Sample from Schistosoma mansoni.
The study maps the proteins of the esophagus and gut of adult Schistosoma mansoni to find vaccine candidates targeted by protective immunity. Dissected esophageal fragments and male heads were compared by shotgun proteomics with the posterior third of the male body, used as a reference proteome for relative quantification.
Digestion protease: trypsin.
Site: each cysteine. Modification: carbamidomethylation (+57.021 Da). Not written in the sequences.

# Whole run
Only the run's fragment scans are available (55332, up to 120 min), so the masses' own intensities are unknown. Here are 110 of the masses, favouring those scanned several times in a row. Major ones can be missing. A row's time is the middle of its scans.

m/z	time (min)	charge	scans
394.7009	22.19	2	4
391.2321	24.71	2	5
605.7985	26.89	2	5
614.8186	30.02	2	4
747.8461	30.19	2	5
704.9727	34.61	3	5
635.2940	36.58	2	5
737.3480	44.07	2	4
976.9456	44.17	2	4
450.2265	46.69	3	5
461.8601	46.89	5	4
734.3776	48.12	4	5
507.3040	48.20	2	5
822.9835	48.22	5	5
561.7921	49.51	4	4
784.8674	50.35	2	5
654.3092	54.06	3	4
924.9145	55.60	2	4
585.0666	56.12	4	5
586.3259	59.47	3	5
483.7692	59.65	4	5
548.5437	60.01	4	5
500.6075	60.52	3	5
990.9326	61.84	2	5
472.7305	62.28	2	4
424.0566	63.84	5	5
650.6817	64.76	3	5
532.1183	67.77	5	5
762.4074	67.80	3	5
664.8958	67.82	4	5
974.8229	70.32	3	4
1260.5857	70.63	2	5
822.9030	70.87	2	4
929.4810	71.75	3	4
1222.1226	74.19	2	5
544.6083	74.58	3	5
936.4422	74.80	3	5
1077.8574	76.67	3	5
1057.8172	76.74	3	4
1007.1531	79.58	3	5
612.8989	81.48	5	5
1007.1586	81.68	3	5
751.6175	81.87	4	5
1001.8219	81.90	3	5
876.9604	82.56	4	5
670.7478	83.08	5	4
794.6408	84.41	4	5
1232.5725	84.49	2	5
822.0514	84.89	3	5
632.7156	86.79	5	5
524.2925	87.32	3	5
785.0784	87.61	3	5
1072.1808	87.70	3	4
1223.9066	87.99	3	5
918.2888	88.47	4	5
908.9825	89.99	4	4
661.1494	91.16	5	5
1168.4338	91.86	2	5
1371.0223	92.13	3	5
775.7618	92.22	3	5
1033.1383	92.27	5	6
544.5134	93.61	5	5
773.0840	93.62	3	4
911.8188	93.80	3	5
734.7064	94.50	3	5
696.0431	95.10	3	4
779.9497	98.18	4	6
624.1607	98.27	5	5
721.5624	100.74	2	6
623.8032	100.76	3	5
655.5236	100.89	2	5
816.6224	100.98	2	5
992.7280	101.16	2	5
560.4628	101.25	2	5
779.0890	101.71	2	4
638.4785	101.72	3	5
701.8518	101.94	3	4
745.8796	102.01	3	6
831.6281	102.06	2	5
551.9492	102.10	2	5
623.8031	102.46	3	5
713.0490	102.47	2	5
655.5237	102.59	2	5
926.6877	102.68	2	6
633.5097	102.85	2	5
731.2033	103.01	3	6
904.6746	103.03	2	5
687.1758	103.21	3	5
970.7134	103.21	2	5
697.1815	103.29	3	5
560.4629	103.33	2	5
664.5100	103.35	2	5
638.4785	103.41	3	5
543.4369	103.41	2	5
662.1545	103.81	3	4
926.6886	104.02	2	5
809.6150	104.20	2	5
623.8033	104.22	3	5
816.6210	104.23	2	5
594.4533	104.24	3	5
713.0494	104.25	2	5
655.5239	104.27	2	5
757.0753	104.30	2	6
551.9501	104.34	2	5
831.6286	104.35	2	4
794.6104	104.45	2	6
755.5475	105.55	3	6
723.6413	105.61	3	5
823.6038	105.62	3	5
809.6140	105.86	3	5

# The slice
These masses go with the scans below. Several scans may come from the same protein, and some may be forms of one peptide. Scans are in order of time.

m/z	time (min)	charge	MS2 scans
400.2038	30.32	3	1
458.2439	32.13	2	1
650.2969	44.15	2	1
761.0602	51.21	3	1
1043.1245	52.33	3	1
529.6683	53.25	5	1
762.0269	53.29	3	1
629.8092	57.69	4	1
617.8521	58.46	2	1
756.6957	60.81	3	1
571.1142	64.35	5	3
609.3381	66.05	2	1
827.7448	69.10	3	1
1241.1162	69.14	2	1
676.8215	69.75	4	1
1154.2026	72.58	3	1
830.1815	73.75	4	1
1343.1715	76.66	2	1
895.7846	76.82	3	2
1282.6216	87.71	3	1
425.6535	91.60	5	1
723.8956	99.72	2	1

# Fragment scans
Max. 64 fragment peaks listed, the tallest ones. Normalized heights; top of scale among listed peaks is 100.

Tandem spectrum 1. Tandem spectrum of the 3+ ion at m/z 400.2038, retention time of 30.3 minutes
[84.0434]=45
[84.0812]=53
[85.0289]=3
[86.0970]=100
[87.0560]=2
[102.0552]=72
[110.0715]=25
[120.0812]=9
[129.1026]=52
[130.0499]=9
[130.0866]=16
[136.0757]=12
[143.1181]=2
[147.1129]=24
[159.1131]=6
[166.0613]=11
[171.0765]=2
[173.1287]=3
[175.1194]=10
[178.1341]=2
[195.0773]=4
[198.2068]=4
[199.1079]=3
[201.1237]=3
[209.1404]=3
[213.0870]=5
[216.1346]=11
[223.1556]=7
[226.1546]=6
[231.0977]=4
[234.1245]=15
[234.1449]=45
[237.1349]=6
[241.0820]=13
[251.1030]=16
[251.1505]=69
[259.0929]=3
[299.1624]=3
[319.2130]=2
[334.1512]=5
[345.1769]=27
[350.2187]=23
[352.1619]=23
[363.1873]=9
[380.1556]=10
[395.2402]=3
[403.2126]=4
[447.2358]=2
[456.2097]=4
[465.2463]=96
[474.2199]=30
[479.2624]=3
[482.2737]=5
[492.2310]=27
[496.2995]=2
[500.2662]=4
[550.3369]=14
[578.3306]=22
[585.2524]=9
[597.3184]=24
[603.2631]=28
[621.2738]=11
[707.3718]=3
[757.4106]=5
Marked peaks: imm. E-H2O at 84.0434 | imm. K-NH3 at 84.0812 | imm. L/I at 86.0970 | imm. E at 102.0552 | imm. H at 110.0715 | y1-H2O at 129.1026 | y1-NH3 at 130.0866 | y1 at 147.1129 | HV-CO internal at 209.1404 | y2-H2O at 216.1346 | a2 at 223.1556 | EE-CO internal at 231.0977 | y2 at 234.1449 | HV internal at 237.1349 | EE-H2O internal at 241.0820 | b2 at 251.1505 | EE internal at 259.0929 | y3-H2O at 345.1769 | b3 at 350.2187 | HVD internal at 352.1619 | y3 at 363.1873 | b4-H2O at 447.2358 | b4 at 465.2463 | y4-H2O at 474.2199 | y4 at 492.2310 | a5 at 550.3369 | b5 at 578.3306 | y5-H2O at 603.2631 | y5 at 621.2738 | b6 at 707.3718
Sequence: LHVDIEEESK (firm)
Source protein: TROVE domain-containing protein (A0A5K4F375)

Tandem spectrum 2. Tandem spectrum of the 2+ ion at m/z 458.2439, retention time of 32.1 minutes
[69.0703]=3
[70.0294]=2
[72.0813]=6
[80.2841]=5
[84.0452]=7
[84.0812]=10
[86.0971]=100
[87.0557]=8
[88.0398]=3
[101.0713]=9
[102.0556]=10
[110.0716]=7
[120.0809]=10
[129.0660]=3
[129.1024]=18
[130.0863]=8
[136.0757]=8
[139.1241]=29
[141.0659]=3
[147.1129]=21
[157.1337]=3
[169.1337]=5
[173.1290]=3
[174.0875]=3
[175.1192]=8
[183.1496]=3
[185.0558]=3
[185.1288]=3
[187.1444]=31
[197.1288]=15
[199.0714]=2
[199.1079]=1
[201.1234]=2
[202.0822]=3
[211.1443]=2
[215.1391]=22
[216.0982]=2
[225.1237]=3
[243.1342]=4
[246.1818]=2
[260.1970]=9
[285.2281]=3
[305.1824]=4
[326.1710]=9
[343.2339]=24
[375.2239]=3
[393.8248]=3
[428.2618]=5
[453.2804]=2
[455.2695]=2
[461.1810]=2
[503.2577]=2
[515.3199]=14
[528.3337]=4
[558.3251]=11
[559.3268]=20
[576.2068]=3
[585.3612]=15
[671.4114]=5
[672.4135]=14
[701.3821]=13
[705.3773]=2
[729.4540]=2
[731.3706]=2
Marked peaks: imm. E-H2O at 84.0452 | imm. K-NH3 at 84.0812 | imm. L/I at 86.0971 | a1 at 87.0557 | imm. D at 88.0398 | imm. E at 102.0556 | y1-H2O at 129.1024 | y1-NH3 at 130.0863 | y1 at 147.1129 | a2 at 174.0875 | b2-NH3 at 185.0558 | b2 at 202.0822 | y2 at 260.1970 | PLD internal at 326.1710 | y3 at 375.2239 | y5 at 585.3612
Sequence: NSEPLDLK (firm)
Source protein: TROVE domain-containing protein (A0A5K4F375)

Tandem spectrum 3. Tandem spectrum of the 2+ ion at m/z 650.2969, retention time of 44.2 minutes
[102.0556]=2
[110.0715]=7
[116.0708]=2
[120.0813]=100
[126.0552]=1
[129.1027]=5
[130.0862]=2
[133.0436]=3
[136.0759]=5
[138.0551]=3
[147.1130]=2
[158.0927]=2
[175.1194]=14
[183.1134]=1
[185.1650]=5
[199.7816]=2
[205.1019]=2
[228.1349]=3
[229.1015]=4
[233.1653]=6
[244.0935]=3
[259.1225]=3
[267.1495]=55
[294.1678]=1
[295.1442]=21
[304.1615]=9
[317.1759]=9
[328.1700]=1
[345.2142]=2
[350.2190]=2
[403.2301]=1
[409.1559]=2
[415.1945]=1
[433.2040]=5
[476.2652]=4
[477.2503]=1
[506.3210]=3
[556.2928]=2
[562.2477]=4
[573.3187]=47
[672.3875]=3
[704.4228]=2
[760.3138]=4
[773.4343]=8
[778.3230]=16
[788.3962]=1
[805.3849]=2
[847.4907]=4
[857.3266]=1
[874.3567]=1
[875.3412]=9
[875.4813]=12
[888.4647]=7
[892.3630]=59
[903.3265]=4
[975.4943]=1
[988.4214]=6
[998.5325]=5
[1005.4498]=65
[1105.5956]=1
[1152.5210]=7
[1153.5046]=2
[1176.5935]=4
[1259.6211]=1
Marked peaks: imm. E at 102.0556 | imm. F at 120.0813 | y1-NH3 at 158.0927 | y1 at 175.1194 | LN internal at 228.1349 | NE internal at 244.0935 | a2 at 267.1495 | b2 at 295.1442 | y2 at 304.1615 | y3-H2O at 415.1945 | y3 at 433.2040 | y4 at 562.2477 | y6-H2O at 760.3138 | y6 at 778.3230 | y7-H2O at 874.3567 | y7-NH3 at 875.3412 | y7 at 892.3630 | y8-NH3 at 988.4214 | y8 at 1005.4498 | y9 at 1152.5210
Sequence: FFLNESEEER (firm)
Source protein: Ferritin-1 heavy chain (SCM-1, P25319)

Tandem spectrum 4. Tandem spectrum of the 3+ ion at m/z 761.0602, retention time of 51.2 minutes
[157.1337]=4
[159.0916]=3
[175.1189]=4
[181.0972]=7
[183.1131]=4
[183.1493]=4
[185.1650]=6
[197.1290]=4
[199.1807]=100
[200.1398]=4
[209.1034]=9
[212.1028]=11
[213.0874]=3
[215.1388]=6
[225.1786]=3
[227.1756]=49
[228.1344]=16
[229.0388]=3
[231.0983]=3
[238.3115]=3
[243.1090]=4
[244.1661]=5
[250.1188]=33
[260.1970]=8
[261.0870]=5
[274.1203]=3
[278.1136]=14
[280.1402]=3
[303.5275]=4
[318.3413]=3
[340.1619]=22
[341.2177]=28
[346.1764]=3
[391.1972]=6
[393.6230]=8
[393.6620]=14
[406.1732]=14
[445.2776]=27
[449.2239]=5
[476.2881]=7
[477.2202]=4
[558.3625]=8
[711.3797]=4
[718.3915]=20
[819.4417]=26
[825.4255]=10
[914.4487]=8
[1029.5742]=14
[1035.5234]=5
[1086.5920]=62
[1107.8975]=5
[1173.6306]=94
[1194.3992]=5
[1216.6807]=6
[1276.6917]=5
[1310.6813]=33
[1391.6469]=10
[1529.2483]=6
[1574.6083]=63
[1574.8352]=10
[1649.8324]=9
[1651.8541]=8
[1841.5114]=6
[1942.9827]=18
Marked peaks: IT-H2O internal at 197.1290 | a2 at 199.1807 | LN-CO internal at 200.1398 | PN internal at 212.1028 | IT internal at 215.1388 | b2 at 227.1756 | LN internal at 228.1344 | NQ internal at 243.1090 | NY-CO internal at 250.1188 | y2 at 260.1970 | CL internal at 274.1203 | NY internal at 278.1136 | QPN internal at 340.1619 | b3 at 341.2177 | LNY internal at 391.1972 | NYQ internal at 406.1732 | y4 at 445.2776 | PNQH internal at 477.2202 | y5 at 558.3625 | b6-H2O at 711.3797 | y6 at 718.3915 | y7 at 819.4417 | y15++ at 825.4255 | y9 at 1029.5742 | y10 at 1086.5920 | y11 at 1173.6306 | y12 at 1310.6813 | y15 at 1649.8324
Sequence: LLNYQPNQHSGPITCLGQLK (good)
Source protein: TROVE domain-containing protein (A0A5K4F375)

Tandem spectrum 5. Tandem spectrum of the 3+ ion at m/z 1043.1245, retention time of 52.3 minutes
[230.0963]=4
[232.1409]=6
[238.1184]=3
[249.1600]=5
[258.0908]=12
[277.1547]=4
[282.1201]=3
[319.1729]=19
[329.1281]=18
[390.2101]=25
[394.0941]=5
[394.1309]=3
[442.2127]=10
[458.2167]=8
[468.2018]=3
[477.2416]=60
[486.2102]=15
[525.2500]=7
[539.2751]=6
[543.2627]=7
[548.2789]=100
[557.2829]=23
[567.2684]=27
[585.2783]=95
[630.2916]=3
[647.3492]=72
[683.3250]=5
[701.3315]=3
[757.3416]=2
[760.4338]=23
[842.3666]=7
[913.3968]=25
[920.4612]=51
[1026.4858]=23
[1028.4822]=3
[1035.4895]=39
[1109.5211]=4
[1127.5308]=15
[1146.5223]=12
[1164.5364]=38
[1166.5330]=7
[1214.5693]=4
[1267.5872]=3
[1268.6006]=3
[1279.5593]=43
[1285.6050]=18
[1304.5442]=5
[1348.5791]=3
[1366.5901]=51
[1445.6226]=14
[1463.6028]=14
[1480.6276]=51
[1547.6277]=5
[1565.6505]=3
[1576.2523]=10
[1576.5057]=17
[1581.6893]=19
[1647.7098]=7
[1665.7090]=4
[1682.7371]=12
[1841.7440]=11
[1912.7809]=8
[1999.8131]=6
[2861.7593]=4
Marked peaks: PC-CO internal at 230.0963 | y2 at 232.1409 | PC internal at 258.0908 | b3 at 282.1201 | y3 at 319.1729 | PCA internal at 329.1281 | y4 at 390.2101 | PCAL internal at 442.2127 | a5 at 458.2167 | b5-H2O at 468.2018 | y5 at 477.2416 | b5 at 486.2102 | PCALT internal at 543.2627 | y6 at 548.2789 | a6 at 557.2829 | b6-H2O at 567.2684 | b6 at 585.2783 | PCALTS internal at 630.2916 | y7 at 647.3492 | y8 at 760.4338 | b8 at 842.3666 | b9 at 913.3968 | y9 at 920.4612 | b10 at 1026.4858 | y10 at 1035.4895 | b11-H2O at 1109.5211 | b11 at 1127.5308 | y11-H2O at 1146.5223 | y11 at 1164.5364 | b12 at 1214.5693 | b13-H2O at 1267.5872 | b13-H2O isotope at 1268.6006 | y12 at 1279.5593 | b13 at 1285.6050 | y13-H2O at 1348.5791 | y13 at 1366.5901 | b14 at 1445.6226 | y14-NH3 at 1463.6028 | y14 at 1480.6276 | y15 at 1581.6893 | b16 at 1647.7098 | y16-NH3 at 1665.7090 | y16 at 1682.7371
Sequence: GHSGFVPCALTSACTTNSDEDCIVASASGR (firm)
Source protein: TROVE domain-containing protein (A0A5K4F375)

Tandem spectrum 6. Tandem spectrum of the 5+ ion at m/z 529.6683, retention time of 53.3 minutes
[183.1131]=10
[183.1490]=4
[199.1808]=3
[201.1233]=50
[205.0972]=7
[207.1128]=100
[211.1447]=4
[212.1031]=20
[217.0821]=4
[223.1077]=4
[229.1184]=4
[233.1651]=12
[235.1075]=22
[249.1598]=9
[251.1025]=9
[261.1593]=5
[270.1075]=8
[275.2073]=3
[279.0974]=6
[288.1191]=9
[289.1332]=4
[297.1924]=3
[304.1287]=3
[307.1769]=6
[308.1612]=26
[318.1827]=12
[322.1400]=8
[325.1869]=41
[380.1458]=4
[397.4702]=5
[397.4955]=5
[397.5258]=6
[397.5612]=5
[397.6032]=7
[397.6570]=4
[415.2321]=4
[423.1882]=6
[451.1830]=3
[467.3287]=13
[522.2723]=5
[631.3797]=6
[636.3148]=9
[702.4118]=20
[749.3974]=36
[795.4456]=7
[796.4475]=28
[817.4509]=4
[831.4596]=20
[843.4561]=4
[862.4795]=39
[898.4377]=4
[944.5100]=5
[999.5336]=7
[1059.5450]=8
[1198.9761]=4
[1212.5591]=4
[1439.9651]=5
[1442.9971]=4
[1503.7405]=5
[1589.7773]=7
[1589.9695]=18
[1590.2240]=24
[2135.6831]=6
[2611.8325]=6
Marked peaks: a2 at 207.1128 | b2 at 235.1075 | ATD-H2O internal at 270.1075 | y2 at 275.2073 | ATD internal at 288.1191 | b3-H2O at 304.1287 | b3 at 322.1400 | TDY internal at 380.1458 | ATDY internal at 451.1830 | y4 at 522.2723 | y5 at 636.3148 | y6 at 749.3974 | y7 at 862.4795 | y8 at 999.5336
Sequence: AYSLATDYLKDEQFHLLNSCKK (good)
Source protein: TROVE domain-containing protein (A0A5K4F375)

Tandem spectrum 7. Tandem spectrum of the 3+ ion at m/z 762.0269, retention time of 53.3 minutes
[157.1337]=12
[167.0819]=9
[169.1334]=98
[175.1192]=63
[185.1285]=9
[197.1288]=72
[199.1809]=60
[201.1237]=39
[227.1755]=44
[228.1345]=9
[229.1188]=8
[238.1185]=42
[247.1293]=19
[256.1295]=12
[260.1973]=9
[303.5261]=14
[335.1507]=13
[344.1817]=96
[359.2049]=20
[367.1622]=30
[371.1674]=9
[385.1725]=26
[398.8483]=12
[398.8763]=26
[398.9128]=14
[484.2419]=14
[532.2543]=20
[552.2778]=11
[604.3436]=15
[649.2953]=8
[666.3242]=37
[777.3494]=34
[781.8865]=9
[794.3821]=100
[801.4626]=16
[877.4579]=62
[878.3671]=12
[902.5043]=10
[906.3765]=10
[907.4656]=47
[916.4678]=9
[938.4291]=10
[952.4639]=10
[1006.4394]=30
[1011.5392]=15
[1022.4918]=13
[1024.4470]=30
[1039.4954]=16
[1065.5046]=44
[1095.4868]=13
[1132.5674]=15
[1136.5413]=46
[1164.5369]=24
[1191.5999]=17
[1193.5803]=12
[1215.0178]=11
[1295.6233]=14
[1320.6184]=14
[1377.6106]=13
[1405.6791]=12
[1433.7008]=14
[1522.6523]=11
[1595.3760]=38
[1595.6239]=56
Marked peaks: y1 at 175.1192 | a2 at 199.1809 | b2 at 227.1755 | y4 at 552.2778 | y5-NH3 at 649.2953 | y5 at 666.3242 | y6-NH3 at 777.3494 | y6 at 794.3821 | y7 at 907.4656 | y8 at 1022.4918 | y9 at 1136.5413 | b12 at 1377.6106
Sequence: IILNQSNMSM[Oxidation]NDIQNTFER (tentative); else IILNQSNM[Oxidation]SMNDIQNTFER (tentative)
The site of the modification is ambiguous.
Source protein: TROVE domain-containing protein (A0A5K4F375)

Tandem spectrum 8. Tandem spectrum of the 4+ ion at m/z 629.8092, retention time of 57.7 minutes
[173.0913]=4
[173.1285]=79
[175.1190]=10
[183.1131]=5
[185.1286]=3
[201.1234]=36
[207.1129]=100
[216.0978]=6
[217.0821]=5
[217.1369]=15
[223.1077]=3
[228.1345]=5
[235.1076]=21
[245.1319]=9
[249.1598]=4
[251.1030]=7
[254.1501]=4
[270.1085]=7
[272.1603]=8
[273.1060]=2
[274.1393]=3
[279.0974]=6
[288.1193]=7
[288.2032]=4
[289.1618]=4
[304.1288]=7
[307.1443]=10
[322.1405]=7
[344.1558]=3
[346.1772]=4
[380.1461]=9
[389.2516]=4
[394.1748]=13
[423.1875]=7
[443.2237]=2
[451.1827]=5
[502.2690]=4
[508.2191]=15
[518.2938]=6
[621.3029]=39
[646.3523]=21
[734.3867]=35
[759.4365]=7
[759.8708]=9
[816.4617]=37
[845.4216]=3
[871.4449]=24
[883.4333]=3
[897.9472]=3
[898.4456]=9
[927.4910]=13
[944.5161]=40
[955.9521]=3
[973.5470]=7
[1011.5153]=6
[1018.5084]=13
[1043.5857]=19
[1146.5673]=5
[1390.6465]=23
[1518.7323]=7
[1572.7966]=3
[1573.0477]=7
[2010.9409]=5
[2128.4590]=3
Against scan 6, the neutral mass is about 128.10 Da lighter. Recurring here: scan 6's b2 and b3. Moved by the same mass: scan 6's y4 to 394.1748 (y3 here), y5 to 508.2191 (y4 here), y6 to 621.3029 (y5 here), y7 to 734.3867 (y6 here), y8 to 871.4449 (y7 here).
Marked peaks: AT internal at 173.0913 | SL-CO internal at 173.1285 | SL-H2O internal at 183.1131 | LA internal at 185.1286 | SL internal at 201.1234 | a2 at 207.1129 | TD internal at 217.0821 | YS-CO internal at 223.1077 | LN internal at 228.1345 | b2 at 235.1076 | YS internal at 251.1030 | SLA-H2O internal at 254.1501 | ATD-H2O internal at 270.1085 | SLA internal at 272.1603 | DY internal at 279.0974 | ATD internal at 288.1193 | b3-H2O at 304.1288 | y2 at 307.1443 | b3 at 322.1405 | TDY internal at 380.1461 | y3 at 394.1748 | ATDY internal at 451.1827 | y4 at 508.2191 | y5 at 621.3029 | y6 at 734.3867 | y12++ at 759.8708 | y7 at 871.4449 | y14++ at 897.9472 | y8 at 1018.5084 | y9 at 1146.5673 | y11 at 1390.6465 | y12 at 1518.7323 | y16 at 2010.9409
Sequence: AYSLATDYLKDEQFHLLNSCK (firm)
Source protein: TROVE domain-containing protein (A0A5K4F375)

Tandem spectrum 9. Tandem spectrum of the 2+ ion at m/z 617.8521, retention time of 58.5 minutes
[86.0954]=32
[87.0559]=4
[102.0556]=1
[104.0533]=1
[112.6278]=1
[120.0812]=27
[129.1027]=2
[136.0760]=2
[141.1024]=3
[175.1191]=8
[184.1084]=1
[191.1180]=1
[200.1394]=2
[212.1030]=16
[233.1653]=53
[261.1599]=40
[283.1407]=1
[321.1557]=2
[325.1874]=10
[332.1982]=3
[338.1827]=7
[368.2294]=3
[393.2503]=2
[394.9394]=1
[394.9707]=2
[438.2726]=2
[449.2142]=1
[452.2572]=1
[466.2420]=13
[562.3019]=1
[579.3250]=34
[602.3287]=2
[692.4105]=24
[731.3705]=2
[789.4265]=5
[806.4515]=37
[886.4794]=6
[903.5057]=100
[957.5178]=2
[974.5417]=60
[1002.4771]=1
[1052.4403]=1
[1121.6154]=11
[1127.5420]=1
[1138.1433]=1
Marked peaks: imm. L/I at 86.0954 | imm. N at 87.0559 | imm. F at 120.0812 | imm. Y at 136.0760 | y1 at 175.1191 | PN-CO internal at 184.1084 | PN internal at 212.1030 | a2 at 233.1653 | b2 at 261.1599 | APN internal at 283.1407 | y2-NH3 at 321.1557 | PNI internal at 325.1874 | b3 at 332.1982 | y2 at 338.1827 | PNIL internal at 438.2726 | y3-NH3 at 449.2142 | y7++ at 452.2572 | y3 at 466.2420 | y4-NH3 at 562.3019 | y4 at 579.3250 | y5 at 692.4105 | y6-NH3 at 789.4265 | y6 at 806.4515 | y7-NH3 at 886.4794 | y7 at 903.5057 | y8-NH3 at 957.5178 | y8 at 974.5417 | y9 at 1121.6154
Sequence: IFAPNILQYR (firm)
Source protein: TROVE domain-containing protein (A0A5K4F375)

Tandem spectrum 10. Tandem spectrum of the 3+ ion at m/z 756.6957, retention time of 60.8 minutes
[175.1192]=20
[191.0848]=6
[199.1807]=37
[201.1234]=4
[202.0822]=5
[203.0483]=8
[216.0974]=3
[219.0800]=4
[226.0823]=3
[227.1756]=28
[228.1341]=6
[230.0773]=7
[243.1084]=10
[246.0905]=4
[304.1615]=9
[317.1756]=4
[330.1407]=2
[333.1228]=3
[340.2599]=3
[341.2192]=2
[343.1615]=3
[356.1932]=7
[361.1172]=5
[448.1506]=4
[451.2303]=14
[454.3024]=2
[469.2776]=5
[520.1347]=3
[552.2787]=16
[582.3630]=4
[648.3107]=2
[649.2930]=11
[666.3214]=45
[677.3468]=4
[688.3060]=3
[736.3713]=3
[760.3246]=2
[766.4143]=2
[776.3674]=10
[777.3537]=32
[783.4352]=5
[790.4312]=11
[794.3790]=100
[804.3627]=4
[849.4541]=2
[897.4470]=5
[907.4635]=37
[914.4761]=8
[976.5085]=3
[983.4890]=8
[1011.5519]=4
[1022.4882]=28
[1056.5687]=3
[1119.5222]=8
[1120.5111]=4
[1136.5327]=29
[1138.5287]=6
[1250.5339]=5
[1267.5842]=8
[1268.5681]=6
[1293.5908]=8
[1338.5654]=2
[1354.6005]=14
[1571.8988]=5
Marked peaks: y1 at 175.1192 | MS-CO internal at 191.0848 | a2 at 199.1807 | SN internal at 202.0822 | QS internal at 216.0974 | MS internal at 219.0800 | b2 at 227.1756 | LN internal at 228.1341 | ND internal at 230.0773 | NQ internal at 243.1084 | NM internal at 246.0905 | y2 at 304.1615 | NQS internal at 330.1407 | SNM internal at 333.1228 | b3 at 340.2599 | ILN internal at 341.2192 | NDI internal at 343.1615 | LNQ internal at 356.1932 | MND internal at 361.1172 | SMND internal at 448.1506 | y3 at 451.2303 | b4 at 454.3024 | ILNQ internal at 469.2776 | y4 at 552.2787 | b5 at 582.3630 | y5-H2O at 648.3107 | y5-NH3 at 649.2930 | y5 at 666.3214 | b7-NH3 at 766.4143 | y6-H2O at 776.3674 | y6-NH3 at 777.3537 | b7 at 783.4352 | y6 at 794.3790 | b8-NH3 at 897.4470 | y7 at 907.4635 | b8 at 914.4761 | b9-H2O at 983.4890 | y8 at 1022.4882 | y9 at 1136.5327 | y10 at 1267.5842 | y11 at 1354.6005
Sequence: IILNQSNMSMNDIQNTFER (firm)
Source protein: TROVE domain-containing protein (A0A5K4F375)

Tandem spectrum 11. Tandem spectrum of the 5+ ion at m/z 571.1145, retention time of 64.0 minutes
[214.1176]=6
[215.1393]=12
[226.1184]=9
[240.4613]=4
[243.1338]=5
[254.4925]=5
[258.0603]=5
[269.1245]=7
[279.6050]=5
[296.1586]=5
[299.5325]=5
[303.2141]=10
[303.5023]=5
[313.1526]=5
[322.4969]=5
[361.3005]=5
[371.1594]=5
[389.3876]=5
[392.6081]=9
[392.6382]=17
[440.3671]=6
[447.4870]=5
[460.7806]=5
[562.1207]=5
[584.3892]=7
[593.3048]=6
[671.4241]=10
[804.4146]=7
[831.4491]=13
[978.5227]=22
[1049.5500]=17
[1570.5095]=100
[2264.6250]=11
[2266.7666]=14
Marked peaks: b2 at 214.1176 | y5 at 584.3892 | y6 at 671.4241 | y7 at 831.4491 | y8 at 978.5227 | y9 at 1049.5500
Sequence: NVSVADKSVQWKPLLHAFCSALRPK (good)
Source protein: TROVE domain-containing protein (A0A5K4F375)

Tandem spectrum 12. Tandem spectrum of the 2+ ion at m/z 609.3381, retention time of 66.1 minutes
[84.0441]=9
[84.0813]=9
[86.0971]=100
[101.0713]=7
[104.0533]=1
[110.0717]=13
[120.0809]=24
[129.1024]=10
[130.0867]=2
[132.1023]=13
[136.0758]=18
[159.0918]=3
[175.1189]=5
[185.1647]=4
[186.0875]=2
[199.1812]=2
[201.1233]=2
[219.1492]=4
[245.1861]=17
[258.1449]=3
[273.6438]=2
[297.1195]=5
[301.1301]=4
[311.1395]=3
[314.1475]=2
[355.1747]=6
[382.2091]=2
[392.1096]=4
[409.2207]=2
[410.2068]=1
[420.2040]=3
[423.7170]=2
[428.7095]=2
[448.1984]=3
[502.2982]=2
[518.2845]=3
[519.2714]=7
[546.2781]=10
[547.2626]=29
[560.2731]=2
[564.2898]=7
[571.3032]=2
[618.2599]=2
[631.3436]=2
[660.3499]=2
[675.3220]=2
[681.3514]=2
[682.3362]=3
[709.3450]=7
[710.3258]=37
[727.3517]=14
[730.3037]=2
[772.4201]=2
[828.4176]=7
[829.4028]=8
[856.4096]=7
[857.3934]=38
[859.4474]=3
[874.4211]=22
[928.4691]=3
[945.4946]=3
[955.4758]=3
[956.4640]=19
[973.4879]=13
Marked peaks: imm. Q-NH3 at 84.0441 | imm. L/I at 86.0971 | a1 at 101.0713 | imm. H at 110.0717 | imm. F at 120.0809 | y1 at 132.1023 | imm. Y at 136.0758 | b2 at 186.0875 | y2 at 245.1861 | b5-H2O++ at 273.6438 | b3-NH3 at 297.1195 | HY internal at 301.1301 | YF internal at 311.1395 | b3 at 314.1475 | b6-H2O++ at 355.1747 | b4-H2O at 409.2207 | b4-NH3 at 410.2068 | b7-H2O++ at 428.7095 | HYF internal at 448.1984 | b5-H2O at 546.2781 | b5-NH3 at 547.2626 | b5 at 564.2898 | b6-H2O at 709.3450 | b6-NH3 at 710.3258 | b6 at 727.3517 | b7-H2O at 856.4096 | b7-NH3 at 857.3934 | b7 at 874.4211 | a8 at 945.4946 | b8-H2O at 955.4758 | b8-NH3 at 956.4640 | b8 at 973.4879
Sequence: QGQIHYFVLL (firm)
Source protein: TROVE domain-containing protein (A0A5K4F375)

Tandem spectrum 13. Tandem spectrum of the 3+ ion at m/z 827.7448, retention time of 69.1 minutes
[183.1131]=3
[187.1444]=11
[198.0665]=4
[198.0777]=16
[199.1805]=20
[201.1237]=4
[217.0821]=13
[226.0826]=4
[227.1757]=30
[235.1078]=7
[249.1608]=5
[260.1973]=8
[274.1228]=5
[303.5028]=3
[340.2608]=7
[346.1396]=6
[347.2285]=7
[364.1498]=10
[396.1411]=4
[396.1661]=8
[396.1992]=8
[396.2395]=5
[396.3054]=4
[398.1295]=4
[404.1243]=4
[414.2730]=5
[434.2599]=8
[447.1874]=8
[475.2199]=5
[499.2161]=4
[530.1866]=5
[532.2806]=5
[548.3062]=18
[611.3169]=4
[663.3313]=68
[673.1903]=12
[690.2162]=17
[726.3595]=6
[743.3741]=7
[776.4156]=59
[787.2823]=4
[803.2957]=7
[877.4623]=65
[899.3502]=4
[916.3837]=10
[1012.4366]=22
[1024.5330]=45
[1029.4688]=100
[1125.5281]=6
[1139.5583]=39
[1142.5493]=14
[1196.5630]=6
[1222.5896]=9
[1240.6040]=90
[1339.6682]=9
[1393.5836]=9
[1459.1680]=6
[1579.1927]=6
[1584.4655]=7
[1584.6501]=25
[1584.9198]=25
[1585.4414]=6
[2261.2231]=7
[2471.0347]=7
Marked peaks: VT-H2O internal at 183.1131 | a2 at 199.1805 | VT internal at 201.1237 | TD internal at 217.0821 | b2 at 227.1757 | y2 at 260.1973 | IC internal at 274.1228 | b3 at 340.2608 | TDF-H2O internal at 346.1396 | y3 at 347.2285 | TDF internal at 364.1498 | CNE internal at 404.1243 | y4 at 434.2599 | y5 at 548.3062 | y6 at 663.3313 | b6 at 743.3741 | y7 at 776.4156 | y8 at 877.4623 | b9-NH3 at 1012.4366 | y9 at 1024.5330 | b9 at 1029.4688 | b10-NH3 at 1125.5281 | y10 at 1139.5583 | b10 at 1142.5493 | y11-H2O at 1222.5896 | y11 at 1240.6040 | y12 at 1339.6682
Sequence: ILICNENGDLVTDFTLDNSSIK (firm)
Source protein: TROVE domain-containing protein (A0A5K4F375)

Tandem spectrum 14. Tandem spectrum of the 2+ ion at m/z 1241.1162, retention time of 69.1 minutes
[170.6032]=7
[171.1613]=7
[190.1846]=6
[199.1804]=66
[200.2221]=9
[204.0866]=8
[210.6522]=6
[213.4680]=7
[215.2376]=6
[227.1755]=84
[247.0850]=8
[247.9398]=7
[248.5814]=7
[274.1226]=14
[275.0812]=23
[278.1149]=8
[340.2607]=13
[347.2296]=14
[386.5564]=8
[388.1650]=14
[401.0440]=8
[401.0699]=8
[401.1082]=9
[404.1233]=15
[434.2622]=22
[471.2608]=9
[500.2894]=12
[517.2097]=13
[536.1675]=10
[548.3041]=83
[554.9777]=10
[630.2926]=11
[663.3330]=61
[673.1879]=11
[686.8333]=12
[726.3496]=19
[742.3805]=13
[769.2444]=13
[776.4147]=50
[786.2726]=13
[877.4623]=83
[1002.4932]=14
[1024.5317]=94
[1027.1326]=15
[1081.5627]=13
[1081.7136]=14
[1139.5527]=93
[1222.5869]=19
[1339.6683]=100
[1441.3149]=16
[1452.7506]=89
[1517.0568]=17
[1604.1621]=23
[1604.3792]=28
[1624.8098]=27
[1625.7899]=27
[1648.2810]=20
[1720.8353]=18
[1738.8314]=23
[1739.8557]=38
Same neutral mass as scan 13, at another charge and at about the same time. The peaks in common include scan 13's y4, y5, y6, y7, y8, y9, y10 and y12.
Marked peaks: a2 at 199.1804 | b2 at 227.1755 | CN-CO internal at 247.0850 | IC internal at 274.1226 | CN internal at 275.0812 | b3 at 340.2607 | y3 at 347.2296 | ICN internal at 388.1650 | CNE internal at 404.1233 | y4 at 434.2622 | b4 at 500.2894 | ICNE internal at 517.2097 | y5 at 548.3041 | y6 at 663.3330 | b6-NH3 at 726.3496 | y7 at 776.4147 | y8 at 877.4623 | y9 at 1024.5317 | y10 at 1139.5527 | y11-H2O at 1222.5869 | y12 at 1339.6683 | y13 at 1452.7506 | y15 at 1624.8098 | y16-H2O at 1720.8353 | y16 at 1738.8314
Sequence: ILICNENGDLVTDFTLDNSSIK (firm)
Source protein: TROVE domain-containing protein (A0A5K4F375)

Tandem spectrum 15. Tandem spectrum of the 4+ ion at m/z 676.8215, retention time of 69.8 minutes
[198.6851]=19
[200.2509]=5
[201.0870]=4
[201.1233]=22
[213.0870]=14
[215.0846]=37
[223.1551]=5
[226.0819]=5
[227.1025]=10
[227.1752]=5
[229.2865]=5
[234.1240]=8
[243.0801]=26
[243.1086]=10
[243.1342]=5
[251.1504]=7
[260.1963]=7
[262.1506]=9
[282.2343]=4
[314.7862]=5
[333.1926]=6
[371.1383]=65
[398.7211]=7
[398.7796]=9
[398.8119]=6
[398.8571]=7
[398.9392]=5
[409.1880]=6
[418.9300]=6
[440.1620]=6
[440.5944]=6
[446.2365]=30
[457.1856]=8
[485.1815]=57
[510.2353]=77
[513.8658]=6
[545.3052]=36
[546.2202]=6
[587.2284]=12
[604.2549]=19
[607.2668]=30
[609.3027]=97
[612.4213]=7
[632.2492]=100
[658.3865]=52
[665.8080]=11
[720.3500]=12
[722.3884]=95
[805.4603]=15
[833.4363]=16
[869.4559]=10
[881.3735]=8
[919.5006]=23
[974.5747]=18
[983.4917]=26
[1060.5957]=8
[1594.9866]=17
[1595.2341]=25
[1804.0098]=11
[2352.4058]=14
Marked peaks: b2 at 201.1233 | y2 at 333.1926 | y4 at 607.2668 | y10++ at 665.8080 | y5 at 720.3500 | y6 at 833.4363
Sequence: TVQAEGDHFLYLAECHLINCWK (good)
Source protein: TROVE domain-containing protein (A0A5K4F375)

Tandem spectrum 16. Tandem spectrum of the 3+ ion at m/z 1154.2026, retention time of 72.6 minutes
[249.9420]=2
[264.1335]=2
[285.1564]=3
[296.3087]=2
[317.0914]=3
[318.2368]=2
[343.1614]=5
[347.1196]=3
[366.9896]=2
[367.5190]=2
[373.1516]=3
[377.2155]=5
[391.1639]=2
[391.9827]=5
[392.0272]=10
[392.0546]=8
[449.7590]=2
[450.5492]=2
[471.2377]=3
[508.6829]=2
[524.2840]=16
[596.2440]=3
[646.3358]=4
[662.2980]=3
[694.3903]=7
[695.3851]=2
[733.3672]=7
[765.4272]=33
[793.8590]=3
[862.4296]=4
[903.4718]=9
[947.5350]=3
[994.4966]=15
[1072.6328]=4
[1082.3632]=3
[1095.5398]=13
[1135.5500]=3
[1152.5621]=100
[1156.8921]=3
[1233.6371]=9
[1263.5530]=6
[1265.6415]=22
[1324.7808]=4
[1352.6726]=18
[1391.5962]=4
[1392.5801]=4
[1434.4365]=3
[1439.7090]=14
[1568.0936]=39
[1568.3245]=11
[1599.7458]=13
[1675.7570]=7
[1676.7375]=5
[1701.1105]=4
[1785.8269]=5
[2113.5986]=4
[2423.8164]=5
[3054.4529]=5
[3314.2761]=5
Marked peaks: NGL internal at 285.1564 | WC internal at 347.1196 | b3-H2O at 373.1516 | y3 at 377.2155 | b3 at 391.1639 | NGLW internal at 471.2377 | y4 at 524.2840 | y6 at 694.3903 | y7 at 765.4272 | y9 at 994.4966 | y10 at 1095.5398 | y11-NH3 at 1135.5500 | y11 at 1152.5621 | b10 at 1263.5530 | y12 at 1265.6415 | y13 at 1352.6726 | b11 at 1391.5962 | y14 at 1439.7090 | y15 at 1599.7458 | b14 at 1675.7570 | y16 at 1785.8269
Sequence: ENFLFDHCTVQNGLWCSSIGTNDAGIFTTR (good)
Source protein: TROVE domain-containing protein (A0A5K4F375)

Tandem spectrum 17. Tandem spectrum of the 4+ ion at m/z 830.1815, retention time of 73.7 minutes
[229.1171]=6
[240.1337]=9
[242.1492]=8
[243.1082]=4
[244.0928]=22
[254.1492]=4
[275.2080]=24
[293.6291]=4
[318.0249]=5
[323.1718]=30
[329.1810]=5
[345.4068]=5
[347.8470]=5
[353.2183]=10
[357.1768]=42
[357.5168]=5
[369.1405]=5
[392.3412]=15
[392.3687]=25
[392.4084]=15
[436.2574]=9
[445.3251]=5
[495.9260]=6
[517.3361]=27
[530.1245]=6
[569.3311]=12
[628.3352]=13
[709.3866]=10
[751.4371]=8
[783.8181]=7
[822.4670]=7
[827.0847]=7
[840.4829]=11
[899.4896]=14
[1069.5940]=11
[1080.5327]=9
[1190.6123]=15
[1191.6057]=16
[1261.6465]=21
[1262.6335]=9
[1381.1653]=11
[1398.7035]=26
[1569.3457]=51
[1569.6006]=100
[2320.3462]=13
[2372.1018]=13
Marked peaks: y2 at 275.2080 | PPQ internal at 323.1718 | QLS internal at 329.1810 | LQD internal at 357.1768 | PPQL internal at 436.2574 | y4 at 517.3361 | b5 at 569.3311 | b7-H2O at 751.4371 | b8-H2O at 822.4670 | b8 at 840.4829 | y10 at 1190.6123 | y10 isotope at 1191.6057 | y11 at 1261.6465 | y12 at 1398.7035
Sequence: IVLQDISAPPQLSWNSGLHAMQDALDLEKK (tentative)
Source protein: Ferritin-1 heavy chain (SCM-1, P25319), if the peptide is right

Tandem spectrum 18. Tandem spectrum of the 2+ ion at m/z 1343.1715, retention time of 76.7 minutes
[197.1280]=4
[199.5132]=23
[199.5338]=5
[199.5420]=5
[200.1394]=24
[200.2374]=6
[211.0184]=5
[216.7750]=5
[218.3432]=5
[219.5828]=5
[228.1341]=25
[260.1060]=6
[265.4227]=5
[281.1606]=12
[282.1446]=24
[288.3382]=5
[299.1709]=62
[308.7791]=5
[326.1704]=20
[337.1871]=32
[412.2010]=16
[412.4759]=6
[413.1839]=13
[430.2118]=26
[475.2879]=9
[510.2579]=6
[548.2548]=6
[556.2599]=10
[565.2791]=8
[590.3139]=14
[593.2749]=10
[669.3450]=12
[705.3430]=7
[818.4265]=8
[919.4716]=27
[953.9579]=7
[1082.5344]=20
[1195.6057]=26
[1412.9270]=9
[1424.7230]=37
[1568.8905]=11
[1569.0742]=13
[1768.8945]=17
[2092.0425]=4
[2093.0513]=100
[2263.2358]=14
Marked peaks: PV internal at 197.1280 | a2 at 200.1394 | b2 at 228.1341 | b3-H2O at 281.1606 | b3-NH3 at 282.1446 | b3 at 299.1709 | PVE internal at 326.1704 | b4-H2O at 412.2010 | b4-NH3 at 413.1839 | b4 at 430.2118 | y4 at 475.2879 | PVETE internal at 556.2599 | a5 at 565.2791 | y5 at 590.3139 | b5 at 593.2749 | PVETEI internal at 669.3450 | y6 at 705.3430 | y7 at 818.4265 | y8 at 919.4716 | y9 at 1082.5344 | y12 at 1424.7230 | y18 at 2093.0513
Sequence: QVAMYPVETEITQLYTLDDSQLK (firm)
Source protein: TROVE domain-containing protein (A0A5K4F375)

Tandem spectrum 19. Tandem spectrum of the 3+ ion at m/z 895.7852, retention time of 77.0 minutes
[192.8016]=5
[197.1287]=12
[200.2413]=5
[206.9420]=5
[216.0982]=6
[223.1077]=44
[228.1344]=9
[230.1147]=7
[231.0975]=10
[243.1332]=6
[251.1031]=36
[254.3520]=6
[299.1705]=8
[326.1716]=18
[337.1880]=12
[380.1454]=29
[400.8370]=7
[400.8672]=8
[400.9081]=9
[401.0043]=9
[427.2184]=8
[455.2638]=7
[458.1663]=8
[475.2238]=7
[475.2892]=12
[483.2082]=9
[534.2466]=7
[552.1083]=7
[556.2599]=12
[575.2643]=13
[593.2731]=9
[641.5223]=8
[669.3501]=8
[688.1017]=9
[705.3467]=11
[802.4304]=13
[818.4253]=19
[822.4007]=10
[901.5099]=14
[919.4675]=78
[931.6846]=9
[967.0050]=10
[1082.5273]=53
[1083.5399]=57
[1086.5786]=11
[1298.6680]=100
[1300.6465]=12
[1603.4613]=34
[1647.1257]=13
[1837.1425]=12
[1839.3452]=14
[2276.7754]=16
The same neutral mass as scan 18, at another charge and at about the same time. The peaks in common include that scan's b2, b3, b5, y4, y6, y7, y8 and y9.
Marked peaks: b2 at 228.1344 | b3 at 299.1705 | PVE internal at 326.1716 | PVET internal at 427.2184 | y4 at 475.2892 | PVETE internal at 556.2599 | b5-H2O at 575.2643 | b5 at 593.2731 | y6 at 705.3467 | y7 at 818.4253 | y8 at 919.4675 | y9 at 1082.5273 | y9 isotope at 1083.5399
Sequence: QVAMYPVETEITQLYTLDDSQLK (good)
Source protein: TROVE domain-containing protein (A0A5K4F375)

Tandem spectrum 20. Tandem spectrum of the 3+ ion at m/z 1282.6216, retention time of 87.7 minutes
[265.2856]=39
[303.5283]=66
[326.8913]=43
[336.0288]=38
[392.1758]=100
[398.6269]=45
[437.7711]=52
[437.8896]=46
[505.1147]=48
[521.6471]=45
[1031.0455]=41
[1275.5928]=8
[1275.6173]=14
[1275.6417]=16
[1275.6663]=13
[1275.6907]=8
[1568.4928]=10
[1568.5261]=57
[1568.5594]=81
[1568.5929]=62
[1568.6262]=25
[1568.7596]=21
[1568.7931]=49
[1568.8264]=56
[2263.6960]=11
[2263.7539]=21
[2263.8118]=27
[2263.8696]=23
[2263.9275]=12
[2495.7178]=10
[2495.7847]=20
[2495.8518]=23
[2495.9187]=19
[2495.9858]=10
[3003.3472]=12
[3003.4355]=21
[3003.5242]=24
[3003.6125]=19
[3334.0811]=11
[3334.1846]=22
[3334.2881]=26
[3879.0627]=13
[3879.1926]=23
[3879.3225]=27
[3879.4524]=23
Marked peaks: no ion series assigned
Sequence: no confident match

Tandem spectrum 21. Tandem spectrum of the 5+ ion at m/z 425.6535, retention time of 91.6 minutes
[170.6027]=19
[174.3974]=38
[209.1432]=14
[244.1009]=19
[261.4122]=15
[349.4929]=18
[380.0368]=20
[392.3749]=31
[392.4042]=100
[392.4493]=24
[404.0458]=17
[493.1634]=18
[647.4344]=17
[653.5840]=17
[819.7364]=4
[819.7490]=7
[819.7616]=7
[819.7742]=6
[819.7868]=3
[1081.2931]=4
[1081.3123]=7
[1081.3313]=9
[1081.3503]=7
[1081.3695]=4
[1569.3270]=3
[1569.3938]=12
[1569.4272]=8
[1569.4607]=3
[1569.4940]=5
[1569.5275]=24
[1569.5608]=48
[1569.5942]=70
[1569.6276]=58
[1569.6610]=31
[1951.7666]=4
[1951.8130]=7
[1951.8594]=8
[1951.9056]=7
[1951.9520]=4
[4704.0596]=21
Marked peaks: y5 at 647.4344
Sequence: CLGGPPPTTRITLLFLIVR (speculative)
Source protein: Innexin (inx, A0A5K4F0R0), if the peptide is right

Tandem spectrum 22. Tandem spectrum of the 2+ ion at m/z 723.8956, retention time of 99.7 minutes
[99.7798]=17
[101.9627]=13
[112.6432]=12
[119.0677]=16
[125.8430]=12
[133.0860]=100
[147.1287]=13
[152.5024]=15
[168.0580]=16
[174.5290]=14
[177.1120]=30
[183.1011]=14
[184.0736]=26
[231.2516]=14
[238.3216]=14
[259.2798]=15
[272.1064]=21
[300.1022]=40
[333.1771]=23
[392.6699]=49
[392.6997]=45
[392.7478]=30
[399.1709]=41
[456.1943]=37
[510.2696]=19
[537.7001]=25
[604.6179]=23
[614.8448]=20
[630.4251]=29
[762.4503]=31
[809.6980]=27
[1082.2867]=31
Marked peaks: no ion series assigned
Sequence: no confident match

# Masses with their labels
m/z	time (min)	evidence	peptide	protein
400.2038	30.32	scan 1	LHVDIEEESK	TROVE domain-containing protein (A0A5K4F375)
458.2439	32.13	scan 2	NSEPLDLK	TROVE domain-containing protein (A0A5K4F375)
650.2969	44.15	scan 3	FFLNESEEER	SCM-1
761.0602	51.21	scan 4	LLNYQPNQHSGPITCLGQLK	TROVE domain-containing protein (A0A5K4F375)
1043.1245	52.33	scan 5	GHSGFVPCALTSACTTNSDEDCIVASASGR	TROVE domain-containing protein (A0A5K4F375)
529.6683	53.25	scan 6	AYSLATDYLKDEQFHLLNSCKK	TROVE domain-containing protein (A0A5K4F375)
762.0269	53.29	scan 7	IILNQSNMSM[Oxidation]NDIQNTFER (site uncertain)	TROVE domain-containing protein (A0A5K4F375)
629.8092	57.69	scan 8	AYSLATDYLKDEQFHLLNSCK	TROVE domain-containing protein (A0A5K4F375)
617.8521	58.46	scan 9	IFAPNILQYR	TROVE domain-containing protein (A0A5K4F375)
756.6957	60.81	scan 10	IILNQSNMSMNDIQNTFER	TROVE domain-containing protein (A0A5K4F375)
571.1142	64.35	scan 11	NVSVADKSVQWKPLLHAFCSALRPK	TROVE domain-containing protein (A0A5K4F375)
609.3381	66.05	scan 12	QGQIHYFVLL	TROVE domain-containing protein (A0A5K4F375)
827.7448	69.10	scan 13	ILICNENGDLVTDFTLDNSSIK	TROVE domain-containing protein (A0A5K4F375)
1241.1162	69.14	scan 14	ILICNENGDLVTDFTLDNSSIK	TROVE domain-containing protein (A0A5K4F375)
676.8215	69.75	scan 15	TVQAEGDHFLYLAECHLINCWK	TROVE domain-containing protein (A0A5K4F375)
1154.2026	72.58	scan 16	ENFLFDHCTVQNGLWCSSIGTNDAGIFTTR	TROVE domain-containing protein (A0A5K4F375)
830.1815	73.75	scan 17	IVLQDISAPPQLSWNSGLHAMQDALDLEKK (uncertain)	SCM-1, if the peptide is right
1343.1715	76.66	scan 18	QVAMYPVETEITQLYTLDDSQLK	TROVE domain-containing protein (A0A5K4F375)
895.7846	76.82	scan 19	QVAMYPVETEITQLYTLDDSQLK	TROVE domain-containing protein (A0A5K4F375)
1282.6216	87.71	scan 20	unknown	-
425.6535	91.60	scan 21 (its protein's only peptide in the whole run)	CLGGPPPTTRITLLFLIVR (only a guess)	inx, if the peptide is right (rests on one peptide)
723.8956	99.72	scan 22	unknown	-

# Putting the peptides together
- Scans 1, 2, 4, 5, 6, 7, 8, 9, 10, 11, 12, 13, 14, 15, 16, 18 and 19: 14 peptides of TROVE domain-containing protein (A0A5K4F375). These scans cover residues 2697-2728, 2769-2778, 2783-2812, 2832-2851, 2875-2907, 2944-2962, 3037-3066, 3106-3149, 3201-3223 and 3230-3239 of its 3239 residues.